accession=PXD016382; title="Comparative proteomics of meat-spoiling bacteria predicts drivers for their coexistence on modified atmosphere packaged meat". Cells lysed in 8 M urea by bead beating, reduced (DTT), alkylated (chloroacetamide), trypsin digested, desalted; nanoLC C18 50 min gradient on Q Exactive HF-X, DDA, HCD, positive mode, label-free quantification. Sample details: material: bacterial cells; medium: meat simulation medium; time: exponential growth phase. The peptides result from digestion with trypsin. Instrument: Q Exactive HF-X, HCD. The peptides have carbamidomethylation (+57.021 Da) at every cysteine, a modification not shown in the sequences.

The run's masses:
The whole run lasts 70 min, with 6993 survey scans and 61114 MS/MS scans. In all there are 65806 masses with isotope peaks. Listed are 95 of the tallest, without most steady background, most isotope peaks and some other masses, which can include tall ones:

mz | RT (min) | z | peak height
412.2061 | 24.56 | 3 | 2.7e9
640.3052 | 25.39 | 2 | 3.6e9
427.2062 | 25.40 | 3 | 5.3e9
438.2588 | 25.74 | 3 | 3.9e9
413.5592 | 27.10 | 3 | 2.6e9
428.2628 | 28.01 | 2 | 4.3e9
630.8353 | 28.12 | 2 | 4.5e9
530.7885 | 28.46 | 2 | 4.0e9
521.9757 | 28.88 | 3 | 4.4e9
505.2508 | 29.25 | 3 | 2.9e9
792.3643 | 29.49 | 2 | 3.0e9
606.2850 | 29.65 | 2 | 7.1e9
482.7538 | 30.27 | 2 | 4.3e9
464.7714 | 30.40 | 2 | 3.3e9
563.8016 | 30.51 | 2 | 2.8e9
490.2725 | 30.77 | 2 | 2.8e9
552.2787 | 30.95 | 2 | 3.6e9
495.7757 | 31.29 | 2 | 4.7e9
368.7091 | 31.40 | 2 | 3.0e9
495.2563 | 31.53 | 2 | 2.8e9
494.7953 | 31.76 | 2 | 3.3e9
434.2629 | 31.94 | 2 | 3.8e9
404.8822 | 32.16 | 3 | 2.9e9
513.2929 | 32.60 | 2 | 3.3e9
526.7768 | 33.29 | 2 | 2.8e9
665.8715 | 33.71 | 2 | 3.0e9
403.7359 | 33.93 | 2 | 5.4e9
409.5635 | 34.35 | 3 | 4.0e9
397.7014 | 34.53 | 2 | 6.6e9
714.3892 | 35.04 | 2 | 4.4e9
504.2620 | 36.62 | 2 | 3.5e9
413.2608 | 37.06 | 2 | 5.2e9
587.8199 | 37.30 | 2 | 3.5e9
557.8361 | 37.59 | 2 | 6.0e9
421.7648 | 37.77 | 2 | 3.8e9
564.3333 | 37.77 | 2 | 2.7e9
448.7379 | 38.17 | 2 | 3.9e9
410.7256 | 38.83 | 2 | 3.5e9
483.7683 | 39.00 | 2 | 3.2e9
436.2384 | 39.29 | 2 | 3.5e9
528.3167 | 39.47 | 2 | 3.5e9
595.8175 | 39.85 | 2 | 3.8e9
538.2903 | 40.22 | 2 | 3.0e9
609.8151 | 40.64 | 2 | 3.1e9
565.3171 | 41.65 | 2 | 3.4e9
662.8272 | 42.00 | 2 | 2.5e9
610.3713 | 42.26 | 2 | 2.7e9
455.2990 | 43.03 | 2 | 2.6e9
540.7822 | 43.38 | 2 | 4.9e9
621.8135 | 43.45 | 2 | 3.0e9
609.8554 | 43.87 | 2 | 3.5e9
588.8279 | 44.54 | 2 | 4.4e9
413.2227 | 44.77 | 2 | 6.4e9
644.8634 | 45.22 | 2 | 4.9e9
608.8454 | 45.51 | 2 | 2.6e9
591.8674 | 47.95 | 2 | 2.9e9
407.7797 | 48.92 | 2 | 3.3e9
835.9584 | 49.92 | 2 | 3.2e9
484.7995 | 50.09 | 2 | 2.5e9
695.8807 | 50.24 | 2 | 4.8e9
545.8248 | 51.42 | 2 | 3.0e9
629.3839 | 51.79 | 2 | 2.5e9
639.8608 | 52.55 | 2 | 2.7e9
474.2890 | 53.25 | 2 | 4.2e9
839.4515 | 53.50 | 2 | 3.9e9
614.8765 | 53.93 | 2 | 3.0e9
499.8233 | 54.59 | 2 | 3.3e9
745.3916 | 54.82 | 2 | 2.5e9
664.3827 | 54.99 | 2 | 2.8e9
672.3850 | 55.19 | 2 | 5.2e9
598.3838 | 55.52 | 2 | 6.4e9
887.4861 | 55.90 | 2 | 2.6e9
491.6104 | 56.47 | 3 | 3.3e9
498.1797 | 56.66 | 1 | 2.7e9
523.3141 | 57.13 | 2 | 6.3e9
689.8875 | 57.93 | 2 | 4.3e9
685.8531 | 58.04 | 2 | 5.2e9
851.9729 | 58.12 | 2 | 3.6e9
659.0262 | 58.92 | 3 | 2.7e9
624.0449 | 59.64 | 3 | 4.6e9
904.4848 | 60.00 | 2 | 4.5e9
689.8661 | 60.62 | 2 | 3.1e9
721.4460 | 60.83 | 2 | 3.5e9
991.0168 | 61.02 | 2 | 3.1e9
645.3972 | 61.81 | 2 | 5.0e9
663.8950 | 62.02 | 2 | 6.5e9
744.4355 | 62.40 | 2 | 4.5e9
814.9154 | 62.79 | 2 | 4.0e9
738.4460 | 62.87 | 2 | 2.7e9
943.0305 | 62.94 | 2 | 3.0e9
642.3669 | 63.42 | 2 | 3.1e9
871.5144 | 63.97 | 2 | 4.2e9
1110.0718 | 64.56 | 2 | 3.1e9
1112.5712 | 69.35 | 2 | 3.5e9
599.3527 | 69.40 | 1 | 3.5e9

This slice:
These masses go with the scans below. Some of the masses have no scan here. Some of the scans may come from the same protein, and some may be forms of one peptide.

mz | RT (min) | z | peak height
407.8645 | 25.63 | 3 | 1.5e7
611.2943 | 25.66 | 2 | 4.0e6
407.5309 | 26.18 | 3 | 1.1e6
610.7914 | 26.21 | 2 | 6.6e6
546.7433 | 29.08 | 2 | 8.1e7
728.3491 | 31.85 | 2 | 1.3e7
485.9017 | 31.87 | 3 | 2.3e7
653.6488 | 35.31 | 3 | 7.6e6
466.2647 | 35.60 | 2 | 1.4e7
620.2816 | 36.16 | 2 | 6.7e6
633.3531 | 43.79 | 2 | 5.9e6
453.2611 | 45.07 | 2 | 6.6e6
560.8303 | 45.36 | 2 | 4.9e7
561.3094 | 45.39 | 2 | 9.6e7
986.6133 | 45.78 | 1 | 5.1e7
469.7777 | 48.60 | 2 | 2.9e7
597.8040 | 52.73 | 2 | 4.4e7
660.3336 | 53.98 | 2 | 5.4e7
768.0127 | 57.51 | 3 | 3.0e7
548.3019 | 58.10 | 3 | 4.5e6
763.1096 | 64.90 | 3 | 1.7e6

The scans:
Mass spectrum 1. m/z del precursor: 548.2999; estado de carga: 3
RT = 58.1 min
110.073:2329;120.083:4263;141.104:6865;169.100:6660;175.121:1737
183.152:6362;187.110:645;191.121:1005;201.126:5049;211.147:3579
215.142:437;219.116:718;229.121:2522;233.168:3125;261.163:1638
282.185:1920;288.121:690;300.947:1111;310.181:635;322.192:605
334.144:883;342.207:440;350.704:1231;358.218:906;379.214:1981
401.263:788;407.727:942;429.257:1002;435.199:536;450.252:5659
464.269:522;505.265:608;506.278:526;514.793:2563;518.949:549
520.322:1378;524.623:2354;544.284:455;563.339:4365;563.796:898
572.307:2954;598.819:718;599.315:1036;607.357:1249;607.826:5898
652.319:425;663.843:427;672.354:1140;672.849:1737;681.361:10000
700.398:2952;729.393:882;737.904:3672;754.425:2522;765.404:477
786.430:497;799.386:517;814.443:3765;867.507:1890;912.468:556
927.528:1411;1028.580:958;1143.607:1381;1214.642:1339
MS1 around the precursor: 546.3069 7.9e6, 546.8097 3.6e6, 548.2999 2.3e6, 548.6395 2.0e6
Peaks accounted for: 175.121 (y1), 322.192 (y2), 379.214 (y3), 450.252 (y4), 563.339 (y5), 700.398 (y6), 350.704 (y6 2+), 814.443 (y7), 407.727 (y7 2+), 927.528 (y8), 464.269 (y8 2+), 1028.580 (y9), 514.793 (y9 2+), 1143.607 (y10), 572.307 (y10 2+), 1214.642 (y11), 607.826 (y11 2+), 681.361 (y12 2+), 737.904 (y13 2+), 786.430 (y14 2+), 524.623 (y14 3+), 169.100 (b2), 282.185 (b3), 429.257 (b4), 506.278 (y9-NH3 2+), 563.796 (y10-NH3 2+), 598.819 (y11-H2O 2+), 599.315 (y11-NH3 2+), 672.354 (y12-H2O 2+), 672.849 (y12-NH3 2+), 729.393 (y13-NH3 2+), 141.104 (a2), 401.263 (a4), 183.152 (PL-CO internal), 191.121 (FA-CO internal), 211.147 (PL internal), 215.142 (TL internal), 219.116 (FA internal), 233.168 (LF-CO internal), 261.163 (LF internal), 288.121 (ADT internal), 334.144 (FAD internal), 358.218 (PLF internal), 544.284 (PLFAD internal), 110.073 (immonium H), 120.083 (immonium F)
Top hit: APLFADTLNHLAGFR [90%]
Protein: Oligoendopeptidase (CKN69_12740, A0A7Z8CXG3)

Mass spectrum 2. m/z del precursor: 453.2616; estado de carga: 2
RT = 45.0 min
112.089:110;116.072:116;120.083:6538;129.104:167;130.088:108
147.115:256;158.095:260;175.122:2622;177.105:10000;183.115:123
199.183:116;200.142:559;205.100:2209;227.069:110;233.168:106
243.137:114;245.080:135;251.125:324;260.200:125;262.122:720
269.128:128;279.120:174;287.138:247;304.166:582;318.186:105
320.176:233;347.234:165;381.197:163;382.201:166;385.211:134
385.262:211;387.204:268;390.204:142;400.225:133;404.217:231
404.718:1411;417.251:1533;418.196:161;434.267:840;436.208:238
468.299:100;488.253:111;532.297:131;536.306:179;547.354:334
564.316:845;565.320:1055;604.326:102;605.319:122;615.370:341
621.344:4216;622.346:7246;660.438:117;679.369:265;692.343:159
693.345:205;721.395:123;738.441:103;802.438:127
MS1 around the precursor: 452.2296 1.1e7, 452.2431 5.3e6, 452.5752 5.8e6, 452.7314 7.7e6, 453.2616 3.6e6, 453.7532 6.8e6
Peaks accounted for: 147.115 (y1), 260.200 (y2), 347.234 (y3), 434.267 (y4), 547.354 (y5), 660.438 (y6), 245.080 (b2), 129.104 (y1-H2O), 130.088 (y1-NH3), 227.069 (b2-H2O)
Top hit: EDLISSLK selected as M+1 [90%]
Protein: UDP-N-acetylglucosamine 4-epimerase (CKN69_01945, A0A2R7ZYY4)

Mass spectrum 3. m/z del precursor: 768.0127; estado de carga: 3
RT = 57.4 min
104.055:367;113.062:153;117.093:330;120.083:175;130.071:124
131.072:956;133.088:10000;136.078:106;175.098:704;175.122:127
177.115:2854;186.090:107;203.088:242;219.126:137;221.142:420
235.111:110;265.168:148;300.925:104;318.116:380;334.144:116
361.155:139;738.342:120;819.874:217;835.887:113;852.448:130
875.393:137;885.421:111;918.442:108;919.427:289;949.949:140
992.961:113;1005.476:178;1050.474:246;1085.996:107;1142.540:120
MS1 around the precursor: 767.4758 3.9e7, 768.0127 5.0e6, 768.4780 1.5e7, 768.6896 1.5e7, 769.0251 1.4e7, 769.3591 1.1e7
Peaks accounted for: 175.122 (y1), 918.442 (y7), 1005.476 (y8), 1142.540 (y9), 738.342 (y12 2+), 819.874 (y13 2+), 919.427 (y15 2+), 992.961 (y16 2+), 1050.474 (y17 2+), 1085.996 (y18 2+), 203.088 (b2), 318.116 (b3), 875.393 (y14-NH3 2+), 104.055 (immonium M), 120.083 (immonium F), 136.078 (immonium Y)
Top hit: MADFAQYAFDHSWIEAEDR [99%]
Protein: Oligoendopeptidase (CKN69_12740, A0A7Z8CXG3)

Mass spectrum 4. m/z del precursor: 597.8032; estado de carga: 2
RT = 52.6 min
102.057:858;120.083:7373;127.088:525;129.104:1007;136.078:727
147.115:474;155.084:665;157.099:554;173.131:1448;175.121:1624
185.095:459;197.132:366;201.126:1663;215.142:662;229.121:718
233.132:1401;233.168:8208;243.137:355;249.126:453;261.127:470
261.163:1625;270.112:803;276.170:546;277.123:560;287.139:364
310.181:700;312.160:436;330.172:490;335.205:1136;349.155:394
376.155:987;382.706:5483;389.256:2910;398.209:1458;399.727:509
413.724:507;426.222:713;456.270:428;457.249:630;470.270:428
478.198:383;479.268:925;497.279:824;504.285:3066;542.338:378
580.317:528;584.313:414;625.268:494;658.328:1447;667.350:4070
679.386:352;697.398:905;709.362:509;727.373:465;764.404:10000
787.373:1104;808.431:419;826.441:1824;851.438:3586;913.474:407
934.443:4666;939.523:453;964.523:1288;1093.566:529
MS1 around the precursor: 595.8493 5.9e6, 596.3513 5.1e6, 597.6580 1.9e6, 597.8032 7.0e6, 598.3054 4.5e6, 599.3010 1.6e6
Peaks accounted for: 147.115 (y1), 310.181 (y2), 457.249 (y3), 658.328 (y5), 787.373 (y6), 934.443 (y7), 261.163 (b2), 129.104 (y1-H2O), 233.168 (a2), 349.155 (SNF internal), 478.198 (FESN internal), 102.057 (immonium E), 120.083 (immonium F), 136.078 (immonium Y)
Top hit: FIFESNFYK [99%]
Protein: Oligoendopeptidase (CKN69_12740, A0A7Z8CXG3)

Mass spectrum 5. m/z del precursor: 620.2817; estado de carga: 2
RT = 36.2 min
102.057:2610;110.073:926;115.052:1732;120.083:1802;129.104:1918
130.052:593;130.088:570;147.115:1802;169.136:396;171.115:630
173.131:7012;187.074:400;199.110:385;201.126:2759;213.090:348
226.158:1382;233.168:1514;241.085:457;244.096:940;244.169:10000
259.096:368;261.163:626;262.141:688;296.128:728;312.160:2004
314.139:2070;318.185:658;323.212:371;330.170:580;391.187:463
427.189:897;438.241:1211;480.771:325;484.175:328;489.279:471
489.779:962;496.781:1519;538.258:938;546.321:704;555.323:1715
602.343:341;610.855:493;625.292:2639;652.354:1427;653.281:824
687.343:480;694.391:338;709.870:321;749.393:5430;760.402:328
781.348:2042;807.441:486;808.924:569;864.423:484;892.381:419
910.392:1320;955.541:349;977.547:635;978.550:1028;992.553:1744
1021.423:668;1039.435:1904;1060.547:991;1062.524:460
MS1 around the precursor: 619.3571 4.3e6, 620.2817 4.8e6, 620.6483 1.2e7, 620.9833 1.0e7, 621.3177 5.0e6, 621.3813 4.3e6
Peaks accounted for: 147.115 (y1), 262.141 (y2), 391.187 (y3), 538.258 (y4), 653.281 (y5), 781.348 (y7), 910.392 (y8), 1039.435 (y9), 201.126 (b2), 330.170 (b3), 129.104 (y1-H2O), 130.088 (y1-NH3), 892.381 (y8-H2O), 1021.423 (y9-H2O), 312.160 (b3-H2O), 173.131 (a2), 244.096 (GAD internal), 102.057 (immonium E), 120.083 (immonium F)
Top hit: SLEEGADFEDK [99%]
Protein: Oligoendopeptidase (CKN69_12740, A0A7Z8CXG3)

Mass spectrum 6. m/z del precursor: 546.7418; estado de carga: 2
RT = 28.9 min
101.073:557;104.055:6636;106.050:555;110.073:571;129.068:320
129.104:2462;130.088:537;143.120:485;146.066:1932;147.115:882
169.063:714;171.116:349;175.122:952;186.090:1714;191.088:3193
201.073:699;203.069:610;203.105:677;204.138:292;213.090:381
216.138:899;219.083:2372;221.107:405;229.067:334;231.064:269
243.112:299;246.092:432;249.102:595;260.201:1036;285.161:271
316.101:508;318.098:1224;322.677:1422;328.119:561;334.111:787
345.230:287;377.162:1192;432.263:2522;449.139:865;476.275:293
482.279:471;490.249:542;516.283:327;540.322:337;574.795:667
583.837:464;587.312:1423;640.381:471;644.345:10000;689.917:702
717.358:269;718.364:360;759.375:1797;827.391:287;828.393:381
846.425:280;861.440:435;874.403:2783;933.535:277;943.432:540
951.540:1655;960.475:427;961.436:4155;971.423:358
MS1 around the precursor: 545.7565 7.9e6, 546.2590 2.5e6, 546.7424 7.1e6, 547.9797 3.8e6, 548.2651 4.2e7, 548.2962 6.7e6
Peaks accounted for: 175.122 (y1), 345.230 (y3), 432.263 (y4), 644.345 (y6), 322.677 (y6 2+), 759.375 (y7), 874.403 (y8), 961.436 (y9), 219.083 (b2), 334.111 (b3), 449.139 (b4), 943.432 (y9-H2O), 201.073 (b2-H2O), 316.101 (b3-H2O), 191.088 (a2), 143.120 (AV-CO internal), 171.116 (AV internal), 203.069 (SD internal), 213.090 (DP internal), 231.064 (DD internal), 318.098 (SDD internal), 328.119 (DDP internal), 104.055 (immonium M)
Top hit: MSDDPDSAVR [99%]
Protein: Oligoendopeptidase (CKN69_12740, A0A7Z8CXG3)

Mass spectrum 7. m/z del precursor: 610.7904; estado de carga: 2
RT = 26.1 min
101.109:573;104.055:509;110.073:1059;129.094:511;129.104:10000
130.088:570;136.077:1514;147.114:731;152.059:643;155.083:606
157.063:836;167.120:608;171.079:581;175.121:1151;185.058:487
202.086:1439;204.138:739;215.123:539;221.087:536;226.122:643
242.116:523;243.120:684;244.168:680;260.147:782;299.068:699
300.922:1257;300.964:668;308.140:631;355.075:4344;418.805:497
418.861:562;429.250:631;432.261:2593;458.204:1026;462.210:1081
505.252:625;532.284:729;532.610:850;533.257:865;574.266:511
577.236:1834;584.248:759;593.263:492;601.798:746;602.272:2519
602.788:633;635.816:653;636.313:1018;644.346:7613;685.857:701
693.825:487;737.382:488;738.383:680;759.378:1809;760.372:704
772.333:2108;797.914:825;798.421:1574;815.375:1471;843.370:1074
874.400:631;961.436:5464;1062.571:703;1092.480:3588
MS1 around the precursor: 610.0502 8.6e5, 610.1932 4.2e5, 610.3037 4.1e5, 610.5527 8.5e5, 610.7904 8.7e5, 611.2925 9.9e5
Compared with scan 6, this peptide measures about 128.10 Da heavier. The peaks in common include scan 6's y1, y4, y6, y7, y8 and y9. Shifted by that mass: that scan's b3 to 462.210 (b4 here), b4 to 577.236 (b5 here).
Peaks accounted for: 175.121 (y1), 432.261 (y4), 644.346 (y6), 759.378 (y7), 874.400 (y8), 961.436 (y9), 1092.480 (y10), 260.147 (b2), 462.210 (b4), 577.236 (b5), 243.120 (b2-NH3), 101.109 (a1), 602.272 (p-NH3 2+), 104.055 (immonium M)
Top hit: KMSDDPDSAVR [99%]
Protein: Oligoendopeptidase (CKN69_12740, A0A7Z8CXG3)

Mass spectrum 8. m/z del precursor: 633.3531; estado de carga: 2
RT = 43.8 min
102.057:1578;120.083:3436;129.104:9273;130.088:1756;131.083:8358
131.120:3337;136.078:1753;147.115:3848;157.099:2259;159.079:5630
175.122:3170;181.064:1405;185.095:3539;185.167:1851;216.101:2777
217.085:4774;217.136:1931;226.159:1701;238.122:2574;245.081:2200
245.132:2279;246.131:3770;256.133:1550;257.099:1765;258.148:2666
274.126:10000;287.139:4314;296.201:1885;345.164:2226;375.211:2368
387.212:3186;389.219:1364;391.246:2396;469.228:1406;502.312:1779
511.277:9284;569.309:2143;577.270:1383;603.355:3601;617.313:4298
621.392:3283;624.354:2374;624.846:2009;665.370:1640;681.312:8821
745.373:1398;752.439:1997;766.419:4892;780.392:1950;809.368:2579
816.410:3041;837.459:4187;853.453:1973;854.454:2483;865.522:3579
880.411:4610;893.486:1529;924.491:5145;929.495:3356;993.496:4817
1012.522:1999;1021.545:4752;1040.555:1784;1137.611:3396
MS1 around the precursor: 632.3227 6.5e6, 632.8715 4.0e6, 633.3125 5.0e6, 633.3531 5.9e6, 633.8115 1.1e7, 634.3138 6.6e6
Peaks accounted for: 147.115 (y1), 389.219 (y3), 665.370 (y5), 893.486 (y7), 1040.555 (y8), 1137.611 (y9), 569.309 (y9 2+), 226.159 (b2), 129.104 (y1-H2O), 130.088 (y1-NH3), 258.148 (y2-NH3), 624.354 (p-H2O 2+), 624.846 (p-NH3 2+), 120.083 (immonium F), 136.078 (immonium Y)
Top hit: KPFIDYLNQK [90%]
Protein: Oligoendopeptidase (CKN69_12740, A0A7Z8CXG3)
Further peaks fit a co-eluting peptide: ICLAQPDM[+15.9949]FR [z=2] - 175.122 (y1), 274.126 (b2), 387.212 (b3), 469.228 (y3), 681.312 (y5), 809.368 (y6), 880.411 (y7), 993.496 (y8)

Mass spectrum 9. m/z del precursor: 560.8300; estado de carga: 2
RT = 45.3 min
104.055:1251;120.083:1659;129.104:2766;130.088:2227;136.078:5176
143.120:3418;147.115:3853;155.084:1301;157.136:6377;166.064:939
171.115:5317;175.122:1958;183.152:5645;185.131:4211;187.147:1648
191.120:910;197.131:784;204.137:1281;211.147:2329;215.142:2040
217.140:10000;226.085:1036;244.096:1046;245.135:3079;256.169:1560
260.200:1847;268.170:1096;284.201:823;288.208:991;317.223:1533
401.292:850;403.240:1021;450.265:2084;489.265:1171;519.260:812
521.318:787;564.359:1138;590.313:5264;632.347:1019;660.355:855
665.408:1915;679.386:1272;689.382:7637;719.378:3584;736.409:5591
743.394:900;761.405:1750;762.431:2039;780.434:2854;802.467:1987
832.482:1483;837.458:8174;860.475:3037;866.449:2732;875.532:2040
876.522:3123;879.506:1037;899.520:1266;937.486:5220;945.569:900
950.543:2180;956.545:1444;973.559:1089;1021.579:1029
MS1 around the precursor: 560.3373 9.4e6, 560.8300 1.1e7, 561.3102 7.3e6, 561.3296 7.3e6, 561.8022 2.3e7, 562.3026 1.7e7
Peaks accounted for: 147.115 (y1), 204.137 (y2), 317.223 (y3), 521.318 (y5), 679.386 (y7), 736.409 (y8), 837.458 (y9), 950.543 (y10), 1021.579 (y11), 171.115 (b2), 284.201 (b3), 129.104 (y1-H2O), 130.088 (y1-NH3), 719.378 (y8-NH3), 899.520 (b10-H2O), 143.120 (a2), 120.083 (immonium F)
Top hit: VAITGGTGFLGK [99%]
Protein: UDP-N-acetylglucosamine 4-epimerase (CKN69_01945, A0A2R7ZYY4)
Further peaks fit a co-eluting peptide: AIAFSLNETR [z=2] - 175.122 (y1), 185.131 (b2), 256.169 (b3), 403.240 (b4), 519.260 (y4), 632.347 (y5), 866.449 (y7), 937.486 (y8)

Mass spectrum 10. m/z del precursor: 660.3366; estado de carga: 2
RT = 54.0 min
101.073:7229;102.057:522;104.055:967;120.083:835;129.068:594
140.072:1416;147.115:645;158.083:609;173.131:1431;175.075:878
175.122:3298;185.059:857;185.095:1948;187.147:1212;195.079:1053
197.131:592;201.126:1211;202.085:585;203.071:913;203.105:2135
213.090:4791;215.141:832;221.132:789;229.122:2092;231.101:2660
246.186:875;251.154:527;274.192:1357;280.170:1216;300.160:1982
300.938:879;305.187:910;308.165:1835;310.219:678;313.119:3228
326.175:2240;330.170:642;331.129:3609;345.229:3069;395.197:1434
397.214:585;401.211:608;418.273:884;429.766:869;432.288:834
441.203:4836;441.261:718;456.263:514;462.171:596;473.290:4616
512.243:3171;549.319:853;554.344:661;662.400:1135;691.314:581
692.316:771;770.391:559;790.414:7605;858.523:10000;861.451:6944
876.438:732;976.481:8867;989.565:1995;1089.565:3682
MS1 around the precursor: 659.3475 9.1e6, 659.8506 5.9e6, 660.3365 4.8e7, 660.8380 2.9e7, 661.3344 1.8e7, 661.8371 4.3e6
Peaks accounted for: 175.122 (y1), 274.192 (y2), 345.229 (y3), 473.290 (y4), 790.414 (y6), 861.451 (y7), 976.481 (y8), 1089.565 (y9), 231.101 (b2), 456.263 (y4-NH3), 213.090 (b2-H2O), 326.175 (b3-H2O), 441.203 (b4-H2O), 512.243 (b5-H2O), 102.057 (a1), 203.105 (a2), 187.147 (TL-CO internal), 197.131 (TL-H2O internal), 201.126 (LD-CO internal), 215.141 (TL internal), 229.122 (LD internal), 300.160 (LDA internal), 330.170 (TLD internal), 401.211 (TLDA internal), 101.073 (immonium Q), 104.055 (immonium M)
Top hit: ETLDAMWQAVR [99%]
Protein: Oligoendopeptidase (CKN69_12740, A0A7Z8CXG3)
Further peaks fit a co-eluting peptide: DSQMPVLMLSAK [z=2] - 147.115 (y1), 203.071 (b2), 305.187 (y3), 331.129 (b3), 418.273 (y4), 462.171 (b4), 662.400 (y6), 858.523 (y8), 989.565 (y9)

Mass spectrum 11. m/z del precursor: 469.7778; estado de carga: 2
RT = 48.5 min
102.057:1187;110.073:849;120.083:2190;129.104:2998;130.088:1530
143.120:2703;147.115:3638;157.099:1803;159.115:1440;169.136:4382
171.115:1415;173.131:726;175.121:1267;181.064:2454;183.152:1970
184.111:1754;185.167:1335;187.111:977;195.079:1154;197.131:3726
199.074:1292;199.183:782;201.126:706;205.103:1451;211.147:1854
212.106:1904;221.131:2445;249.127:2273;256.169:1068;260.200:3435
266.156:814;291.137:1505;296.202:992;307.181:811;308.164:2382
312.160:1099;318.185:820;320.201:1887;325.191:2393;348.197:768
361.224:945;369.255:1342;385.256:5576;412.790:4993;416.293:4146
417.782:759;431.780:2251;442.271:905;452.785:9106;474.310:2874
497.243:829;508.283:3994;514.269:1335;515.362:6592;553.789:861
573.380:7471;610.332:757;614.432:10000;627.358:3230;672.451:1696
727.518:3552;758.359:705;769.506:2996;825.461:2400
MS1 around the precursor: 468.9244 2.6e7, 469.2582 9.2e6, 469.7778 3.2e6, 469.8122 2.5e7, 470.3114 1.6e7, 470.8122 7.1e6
Peaks accounted for: 147.115 (y1), 508.283 (y4), 825.461 (y7), 171.115 (b2), 318.185 (b3), 129.104 (y1-H2O), 130.088 (y1-NH3), 143.120 (a2), 120.083 (immonium F)
Top hit: IGFIPTYK [90%]
Protein: UDP-N-acetylglucosamine 4-epimerase (CKN69_01945, A0A2R7ZYY4)
Further peaks fit a co-eluting peptide: GIPVVLVSR [z=2] - 175.121 (y1), 361.224 (y3), 474.310 (y4), 573.380 (y5), 672.451 (y6), 769.506 (y7)

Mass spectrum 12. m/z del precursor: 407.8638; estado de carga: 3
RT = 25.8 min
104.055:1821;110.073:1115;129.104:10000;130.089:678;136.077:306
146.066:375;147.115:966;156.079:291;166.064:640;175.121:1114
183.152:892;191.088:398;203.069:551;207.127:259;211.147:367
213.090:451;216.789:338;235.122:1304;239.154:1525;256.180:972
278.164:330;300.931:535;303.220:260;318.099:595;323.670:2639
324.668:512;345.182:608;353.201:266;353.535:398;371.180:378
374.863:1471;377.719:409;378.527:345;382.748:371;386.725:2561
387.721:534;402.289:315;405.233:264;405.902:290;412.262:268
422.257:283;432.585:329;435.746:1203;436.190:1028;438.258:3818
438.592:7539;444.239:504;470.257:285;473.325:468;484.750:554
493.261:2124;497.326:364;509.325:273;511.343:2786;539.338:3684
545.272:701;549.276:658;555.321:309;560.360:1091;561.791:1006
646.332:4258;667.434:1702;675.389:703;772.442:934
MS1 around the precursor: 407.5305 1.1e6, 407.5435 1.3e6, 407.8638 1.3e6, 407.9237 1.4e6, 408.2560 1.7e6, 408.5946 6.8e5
Peaks accounted for: 147.115 (y1), 303.220 (y2), 402.289 (y3), 473.325 (y4), 560.360 (y5), 675.389 (y6), 772.442 (y7), 386.725 (y7 2+), 444.239 (y8 2+), 545.272 (y10 2+), 129.104 (y1-H2O), 130.089 (y1-NH3), 377.719 (y7-H2O 2+), 191.088 (a2), 104.055 (immonium M)
Top hit: MSDDPDSAVRK selected as M+1 [90%]
Protein: Oligoendopeptidase (CKN69_12740, A0A7Z8CXG3)

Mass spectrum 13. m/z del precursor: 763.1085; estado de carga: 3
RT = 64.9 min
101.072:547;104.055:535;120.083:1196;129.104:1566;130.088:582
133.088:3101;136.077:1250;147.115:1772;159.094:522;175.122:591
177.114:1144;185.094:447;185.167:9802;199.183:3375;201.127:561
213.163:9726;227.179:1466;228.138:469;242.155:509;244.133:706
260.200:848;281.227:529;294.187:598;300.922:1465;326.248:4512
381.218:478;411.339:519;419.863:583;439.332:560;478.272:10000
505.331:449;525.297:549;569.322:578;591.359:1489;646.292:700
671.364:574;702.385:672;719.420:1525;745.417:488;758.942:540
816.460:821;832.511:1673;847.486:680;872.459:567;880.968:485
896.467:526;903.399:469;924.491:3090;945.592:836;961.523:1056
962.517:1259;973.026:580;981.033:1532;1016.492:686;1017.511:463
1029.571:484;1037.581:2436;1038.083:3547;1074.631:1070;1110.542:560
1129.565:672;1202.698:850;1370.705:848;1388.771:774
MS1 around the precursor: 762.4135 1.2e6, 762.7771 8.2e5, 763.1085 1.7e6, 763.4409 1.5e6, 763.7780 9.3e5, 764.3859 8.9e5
Peaks accounted for: 147.115 (y1), 294.187 (y2), 381.218 (y3), 478.272 (y4), 591.359 (y5), 719.420 (y6), 832.511 (y7), 945.592 (y8), 1074.631 (y9), 1202.698 (y10), 1388.771 (y11), 758.942 (y12 2+), 816.460 (y13 2+), 880.968 (y14 2+), 924.491 (y15 2+), 981.033 (y16 2+), 1037.581 (y17 2+), 213.163 (b2), 326.248 (b3), 439.332 (b4), 671.364 (b11 2+), 129.104 (y1-H2O), 130.088 (y1-NH3), 702.385 (y6-NH3), 872.459 (y14-NH3 2+), 185.167 (a2), 411.339 (a4), 185.094 (PS internal), 199.183 (LI-CO internal), 201.127 (IS internal), 227.179 (LI internal), 242.155 (LQ internal), 244.133 (DK internal), 101.072 (immonium Q), 120.083 (immonium F), 159.094 (immonium W), 1038.083 (y17 2+ iso1)
Top hit: LVLISEDKWQELLQIPSFK selected as M+1 [99%]
Protein: Oligoendopeptidase (CKN69_12740, A0A7Z8CXG3)

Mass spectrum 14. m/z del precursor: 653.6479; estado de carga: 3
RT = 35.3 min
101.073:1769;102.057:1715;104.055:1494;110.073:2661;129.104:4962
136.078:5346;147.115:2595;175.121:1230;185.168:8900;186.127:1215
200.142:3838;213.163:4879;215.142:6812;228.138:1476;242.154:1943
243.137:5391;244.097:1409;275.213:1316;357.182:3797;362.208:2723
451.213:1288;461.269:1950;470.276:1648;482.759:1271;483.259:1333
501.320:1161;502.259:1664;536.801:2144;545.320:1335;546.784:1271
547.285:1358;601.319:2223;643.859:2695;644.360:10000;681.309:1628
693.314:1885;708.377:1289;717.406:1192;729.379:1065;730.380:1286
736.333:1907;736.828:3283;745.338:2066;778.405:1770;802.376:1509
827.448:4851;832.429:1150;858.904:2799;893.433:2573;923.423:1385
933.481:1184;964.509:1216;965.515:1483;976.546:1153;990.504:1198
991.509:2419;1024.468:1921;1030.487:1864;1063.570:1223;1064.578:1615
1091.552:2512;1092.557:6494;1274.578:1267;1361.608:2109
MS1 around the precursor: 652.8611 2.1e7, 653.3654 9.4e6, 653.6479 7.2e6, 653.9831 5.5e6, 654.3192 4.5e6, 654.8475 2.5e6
Peaks accounted for: 147.115 (y1), 275.213 (y2), 778.405 (y7), 893.433 (y8), 1024.468 (y9), 1274.578 (y11), 1361.608 (y12), 681.309 (y12 2+), 745.338 (y13 2+), 858.904 (y15 2+), 923.423 (y16 2+), 243.137 (b2), 357.182 (b3), 129.104 (y1-H2O), 736.333 (y13-H2O 2+), 736.828 (y13-NH3 2+), 215.142 (a2), 101.073 (immonium Q), 102.057 (immonium E), 104.055 (immonium M), 136.078 (immonium Y)
Top hit: IENIQSSYMDSSEAEKK [99%]
Protein: UDP-N-acetylglucosamine 4-epimerase (CKN69_01945, A0A2R7ZYY4)

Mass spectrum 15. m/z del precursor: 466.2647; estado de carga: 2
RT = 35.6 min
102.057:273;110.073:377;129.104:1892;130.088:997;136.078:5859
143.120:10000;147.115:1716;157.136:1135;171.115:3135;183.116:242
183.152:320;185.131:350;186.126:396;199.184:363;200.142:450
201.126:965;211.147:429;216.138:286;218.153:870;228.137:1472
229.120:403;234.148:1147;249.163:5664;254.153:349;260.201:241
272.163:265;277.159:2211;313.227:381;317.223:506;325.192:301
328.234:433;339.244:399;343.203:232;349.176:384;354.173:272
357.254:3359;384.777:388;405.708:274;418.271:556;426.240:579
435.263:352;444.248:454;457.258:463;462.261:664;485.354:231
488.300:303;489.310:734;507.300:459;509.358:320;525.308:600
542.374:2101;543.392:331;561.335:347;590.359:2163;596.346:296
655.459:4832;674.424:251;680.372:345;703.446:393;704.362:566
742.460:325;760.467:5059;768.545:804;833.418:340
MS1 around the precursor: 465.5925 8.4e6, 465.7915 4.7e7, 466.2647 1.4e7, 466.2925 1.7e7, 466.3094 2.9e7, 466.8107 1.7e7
Peaks accounted for: 147.115 (y1), 234.148 (y2), 349.176 (y3), 462.261 (y4), 561.335 (y5), 674.424 (y6), 129.104 (y1-H2O), 130.088 (y1-NH3), 216.138 (y2-H2O), 444.248 (y4-H2O), 272.163 (y5-H2O 2+), 354.173 (b3-NH3), 680.372 (b6-H2O), 343.203 (a3), 457.258 (p-H2O 2+), 102.057 (immonium E)
Top hit: QELVLDSK [90%]
Protein: UDP-N-acetylglucosamine 4-epimerase (CKN69_01945, A0A2R7ZYY4)

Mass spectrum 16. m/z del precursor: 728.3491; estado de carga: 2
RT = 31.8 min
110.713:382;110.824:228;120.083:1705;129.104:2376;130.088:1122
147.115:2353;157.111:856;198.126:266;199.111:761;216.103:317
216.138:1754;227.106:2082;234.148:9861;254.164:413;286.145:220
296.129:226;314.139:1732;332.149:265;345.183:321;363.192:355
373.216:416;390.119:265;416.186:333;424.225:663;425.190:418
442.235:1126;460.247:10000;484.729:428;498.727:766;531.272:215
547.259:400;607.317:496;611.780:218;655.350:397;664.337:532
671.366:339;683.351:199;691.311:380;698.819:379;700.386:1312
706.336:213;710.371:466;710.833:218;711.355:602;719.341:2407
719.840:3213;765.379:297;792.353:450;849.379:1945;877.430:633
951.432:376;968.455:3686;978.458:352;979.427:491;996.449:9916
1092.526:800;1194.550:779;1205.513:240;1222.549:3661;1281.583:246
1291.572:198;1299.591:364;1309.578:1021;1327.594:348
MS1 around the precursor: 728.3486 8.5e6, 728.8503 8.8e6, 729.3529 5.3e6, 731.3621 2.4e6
Peaks accounted for: 147.115 (y1), 234.148 (y2), 363.192 (y3), 460.247 (y4), 607.317 (y5), 664.337 (y6), 765.379 (y7), 1299.591 (y12), 254.164 (b2), 531.272 (b5), 691.311 (b6), 792.353 (b7), 849.379 (b8), 425.190 (b8 2+), 996.449 (b9), 498.727 (b9 2+), 547.259 (b10 2+), 1222.549 (b11), 611.780 (b11 2+), 1309.578 (b12), 129.104 (y1-H2O), 130.088 (y1-NH3), 216.138 (y2-H2O), 345.183 (y3-H2O), 442.235 (y4-H2O), 1281.583 (y12-H2O), 416.186 (b8-H2O 2+), 979.427 (b9-NH3), 1205.513 (b11-NH3), 1291.572 (b12-H2O), 968.455 (a9), 1194.550 (a11), 719.341 (p-H2O 2+), 719.840 (p-NH3 2+), 199.111 (PE-CO internal), 227.106 (PE internal), 296.129 (PES-H2O internal), 314.139 (PES internal), 120.083 (immonium F)
Top hit: RPGGYCTGFPESK [99%]
Protein: Oligoendopeptidase (CKN69_12740, A0A7Z8CXG3)

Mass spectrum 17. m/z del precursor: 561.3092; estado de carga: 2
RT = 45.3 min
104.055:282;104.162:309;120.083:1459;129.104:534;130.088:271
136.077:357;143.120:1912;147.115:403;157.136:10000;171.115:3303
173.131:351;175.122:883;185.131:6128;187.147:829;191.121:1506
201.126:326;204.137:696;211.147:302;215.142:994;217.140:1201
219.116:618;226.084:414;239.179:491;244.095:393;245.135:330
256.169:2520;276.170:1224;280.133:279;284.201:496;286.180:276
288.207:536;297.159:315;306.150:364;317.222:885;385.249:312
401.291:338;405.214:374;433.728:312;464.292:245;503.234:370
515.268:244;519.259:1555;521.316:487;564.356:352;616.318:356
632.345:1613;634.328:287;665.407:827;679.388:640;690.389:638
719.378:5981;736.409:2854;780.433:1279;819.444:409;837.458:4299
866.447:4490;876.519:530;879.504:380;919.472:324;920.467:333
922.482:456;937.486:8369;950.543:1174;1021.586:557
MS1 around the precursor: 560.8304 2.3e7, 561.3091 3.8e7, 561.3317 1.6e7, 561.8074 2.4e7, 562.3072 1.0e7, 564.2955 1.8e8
Peaks accounted for: 175.122 (y1), 276.170 (y2), 405.214 (y3), 519.259 (y4), 632.345 (y5), 719.378 (y6), 866.447 (y7), 433.728 (y7 2+), 937.486 (y8), 185.131 (b2), 256.169 (b3), 919.472 (y8-H2O), 920.467 (y8-NH3), 157.136 (a2), 173.131 (SL-CO internal), 191.121 (AF-CO internal), 201.126 (SL internal), 219.116 (AF internal), 226.084 (NE-H2O internal), 244.095 (NE internal), 306.150 (AFS internal), 120.083 (immonium F)
Top hit: AIAFSLNETR [99%]
Protein: Oligoendopeptidase (CKN69_12740, A0A7Z8CXG3)
Further peaks fit a co-eluting peptide: VAITGGTGFLGK [z=2] - 147.115 (y1), 171.115 (b2), 204.137 (y2), 284.201 (b3), 317.222 (y3), 385.249 (b4), 464.292 (y4), 521.316 (y5), 679.388 (y7), 736.409 (y8), 837.458 (y9), 950.543 (y10), 1021.586 (y11)

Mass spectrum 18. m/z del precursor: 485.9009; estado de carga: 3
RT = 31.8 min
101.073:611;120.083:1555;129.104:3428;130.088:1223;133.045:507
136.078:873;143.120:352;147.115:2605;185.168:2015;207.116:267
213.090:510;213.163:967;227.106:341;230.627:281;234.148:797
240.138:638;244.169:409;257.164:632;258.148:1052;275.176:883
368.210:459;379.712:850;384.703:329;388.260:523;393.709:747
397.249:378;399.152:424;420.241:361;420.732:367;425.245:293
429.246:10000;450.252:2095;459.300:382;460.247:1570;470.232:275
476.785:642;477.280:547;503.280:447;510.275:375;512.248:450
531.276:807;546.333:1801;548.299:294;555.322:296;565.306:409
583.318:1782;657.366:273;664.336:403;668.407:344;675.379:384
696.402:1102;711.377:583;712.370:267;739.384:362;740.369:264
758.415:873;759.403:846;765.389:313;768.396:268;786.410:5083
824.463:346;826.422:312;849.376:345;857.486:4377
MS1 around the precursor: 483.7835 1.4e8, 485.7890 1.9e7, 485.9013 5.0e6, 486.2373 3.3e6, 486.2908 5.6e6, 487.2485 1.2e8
The same neutral mass as scan 16, at another charge and at about the same time. Shared peaks include scan 16's b5, b8, y1, y2, y4, y6 and y7.
Peaks accounted for: 147.115 (y1), 234.148 (y2), 460.247 (y4), 230.627 (y4 2+), 664.336 (y6), 765.389 (y7), 368.210 (b4), 531.276 (b5), 849.376 (b8), 129.104 (y1-H2O), 130.088 (y1-NH3), 503.280 (a5), 120.083 (immonium F), 133.045 (immonium C(cam)), 136.078 (immonium Y)
Top hit: RPGGYCTGFPESK [99%]
Protein: Oligoendopeptidase (CKN69_12740, A0A7Z8CXG3)

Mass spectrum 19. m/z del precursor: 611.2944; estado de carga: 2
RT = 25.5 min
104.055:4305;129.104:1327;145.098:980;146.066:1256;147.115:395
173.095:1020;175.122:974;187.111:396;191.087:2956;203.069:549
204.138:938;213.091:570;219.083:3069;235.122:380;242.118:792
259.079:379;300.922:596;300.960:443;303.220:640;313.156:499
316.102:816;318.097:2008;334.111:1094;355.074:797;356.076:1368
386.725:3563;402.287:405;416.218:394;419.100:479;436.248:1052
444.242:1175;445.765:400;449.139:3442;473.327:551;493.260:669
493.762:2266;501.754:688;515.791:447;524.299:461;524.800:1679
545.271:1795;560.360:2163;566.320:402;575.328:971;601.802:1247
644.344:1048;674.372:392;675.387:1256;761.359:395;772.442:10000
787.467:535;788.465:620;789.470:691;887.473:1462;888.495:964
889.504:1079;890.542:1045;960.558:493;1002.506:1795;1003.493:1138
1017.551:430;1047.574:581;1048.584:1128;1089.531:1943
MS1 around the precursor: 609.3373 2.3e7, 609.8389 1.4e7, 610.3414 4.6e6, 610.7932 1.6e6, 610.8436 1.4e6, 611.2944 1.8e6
Peaks accounted for: 147.115 (y1), 303.220 (y2), 402.287 (y3), 473.327 (y4), 560.360 (y5), 675.387 (y6), 772.442 (y7), 386.725 (y7 2+), 887.473 (y8), 444.242 (y8 2+), 1002.506 (y9), 501.754 (y9 2+), 1089.531 (y10), 545.271 (y10 2+), 219.083 (b2), 334.111 (b3), 449.139 (b4), 129.104 (y1-H2O), 316.102 (b3-H2O), 191.087 (a2), 203.069 (SD internal), 213.091 (DP internal), 318.097 (SDD internal), 104.055 (immonium M)
Top hit: MSDDPDSAVRK selected as M+1 [99%]
Protein: Oligoendopeptidase (CKN69_12740, A0A7Z8CXG3)

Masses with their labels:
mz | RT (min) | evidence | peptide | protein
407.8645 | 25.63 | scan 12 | MSDDPDSAVRK selected as M+1 | Oligoendopeptidase (A0A7Z8CXG3)
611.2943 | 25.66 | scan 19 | MSDDPDSAVRK selected as M+1 | Oligoendopeptidase (A0A7Z8CXG3)
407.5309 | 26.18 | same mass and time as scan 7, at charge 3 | KMSDDPDSAVR | Oligoendopeptidase (A0A7Z8CXG3)
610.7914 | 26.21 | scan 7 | KMSDDPDSAVR | Oligoendopeptidase (A0A7Z8CXG3)
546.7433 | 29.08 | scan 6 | MSDDPDSAVR | Oligoendopeptidase (A0A7Z8CXG3)
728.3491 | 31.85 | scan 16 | RPGGYCTGFPESK | Oligoendopeptidase (A0A7Z8CXG3)
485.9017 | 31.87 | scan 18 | RPGGYCTGFPESK | Oligoendopeptidase (A0A7Z8CXG3)
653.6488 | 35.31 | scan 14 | IENIQSSYMDSSEAEKK | UDP-N-acetylglucosamine 4-epimerase (A0A2R7ZYY4)
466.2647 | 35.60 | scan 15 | QELVLDSK | UDP-N-acetylglucosamine 4-epimerase (A0A2R7ZYY4)
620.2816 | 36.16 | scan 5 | SLEEGADFEDK | Oligoendopeptidase (A0A7Z8CXG3)
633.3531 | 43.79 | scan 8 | KPFIDYLNQK | Oligoendopeptidase (A0A7Z8CXG3)
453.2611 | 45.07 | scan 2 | EDLISSLK selected as M+1 | UDP-N-acetylglucosamine 4-epimerase (A0A2R7ZYY4)
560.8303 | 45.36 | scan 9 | VAITGGTGFLGK | UDP-N-acetylglucosamine 4-epimerase (A0A2R7ZYY4)
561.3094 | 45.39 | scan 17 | AIAFSLNETR | Oligoendopeptidase (A0A7Z8CXG3)
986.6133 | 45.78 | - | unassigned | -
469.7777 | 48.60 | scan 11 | IGFIPTYK | UDP-N-acetylglucosamine 4-epimerase (A0A2R7ZYY4)
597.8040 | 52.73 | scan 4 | FIFESNFYK | Oligoendopeptidase (A0A7Z8CXG3)
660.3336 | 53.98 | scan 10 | ETLDAMWQAVR | Oligoendopeptidase (A0A7Z8CXG3)
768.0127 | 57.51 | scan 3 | MADFAQYAFDHSWIEAEDR | Oligoendopeptidase (A0A7Z8CXG3)
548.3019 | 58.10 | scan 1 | APLFADTLNHLAGFR | Oligoendopeptidase (A0A7Z8CXG3)
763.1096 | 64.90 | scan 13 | LVLISEDKWQELLQIPSFK selected as M+1 | Oligoendopeptidase (A0A7Z8CXG3)

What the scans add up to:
- Scans 1, 3, 4, 5, 6, 7, 8, 10, 12, 13, 16, 17, 18 and 19: 12 peptides of Oligoendopeptidase (CKN69_12740, A0A7Z8CXG3). These scans cover residues 114-142, 201-212, 226-240, 265-275, 279-288, 336-354, 358-370, 463-471 and 539-549 of its 601 residues.
- Scans 2, 9, 11, 14 and 15: 5 peptides of UDP-N-acetylglucosamine 4-epimerase (CKN69_01945, A0A2R7ZYY4). These scans cover residues 3-14, 48-55, 179-186 and 251-275 of its 297 residues.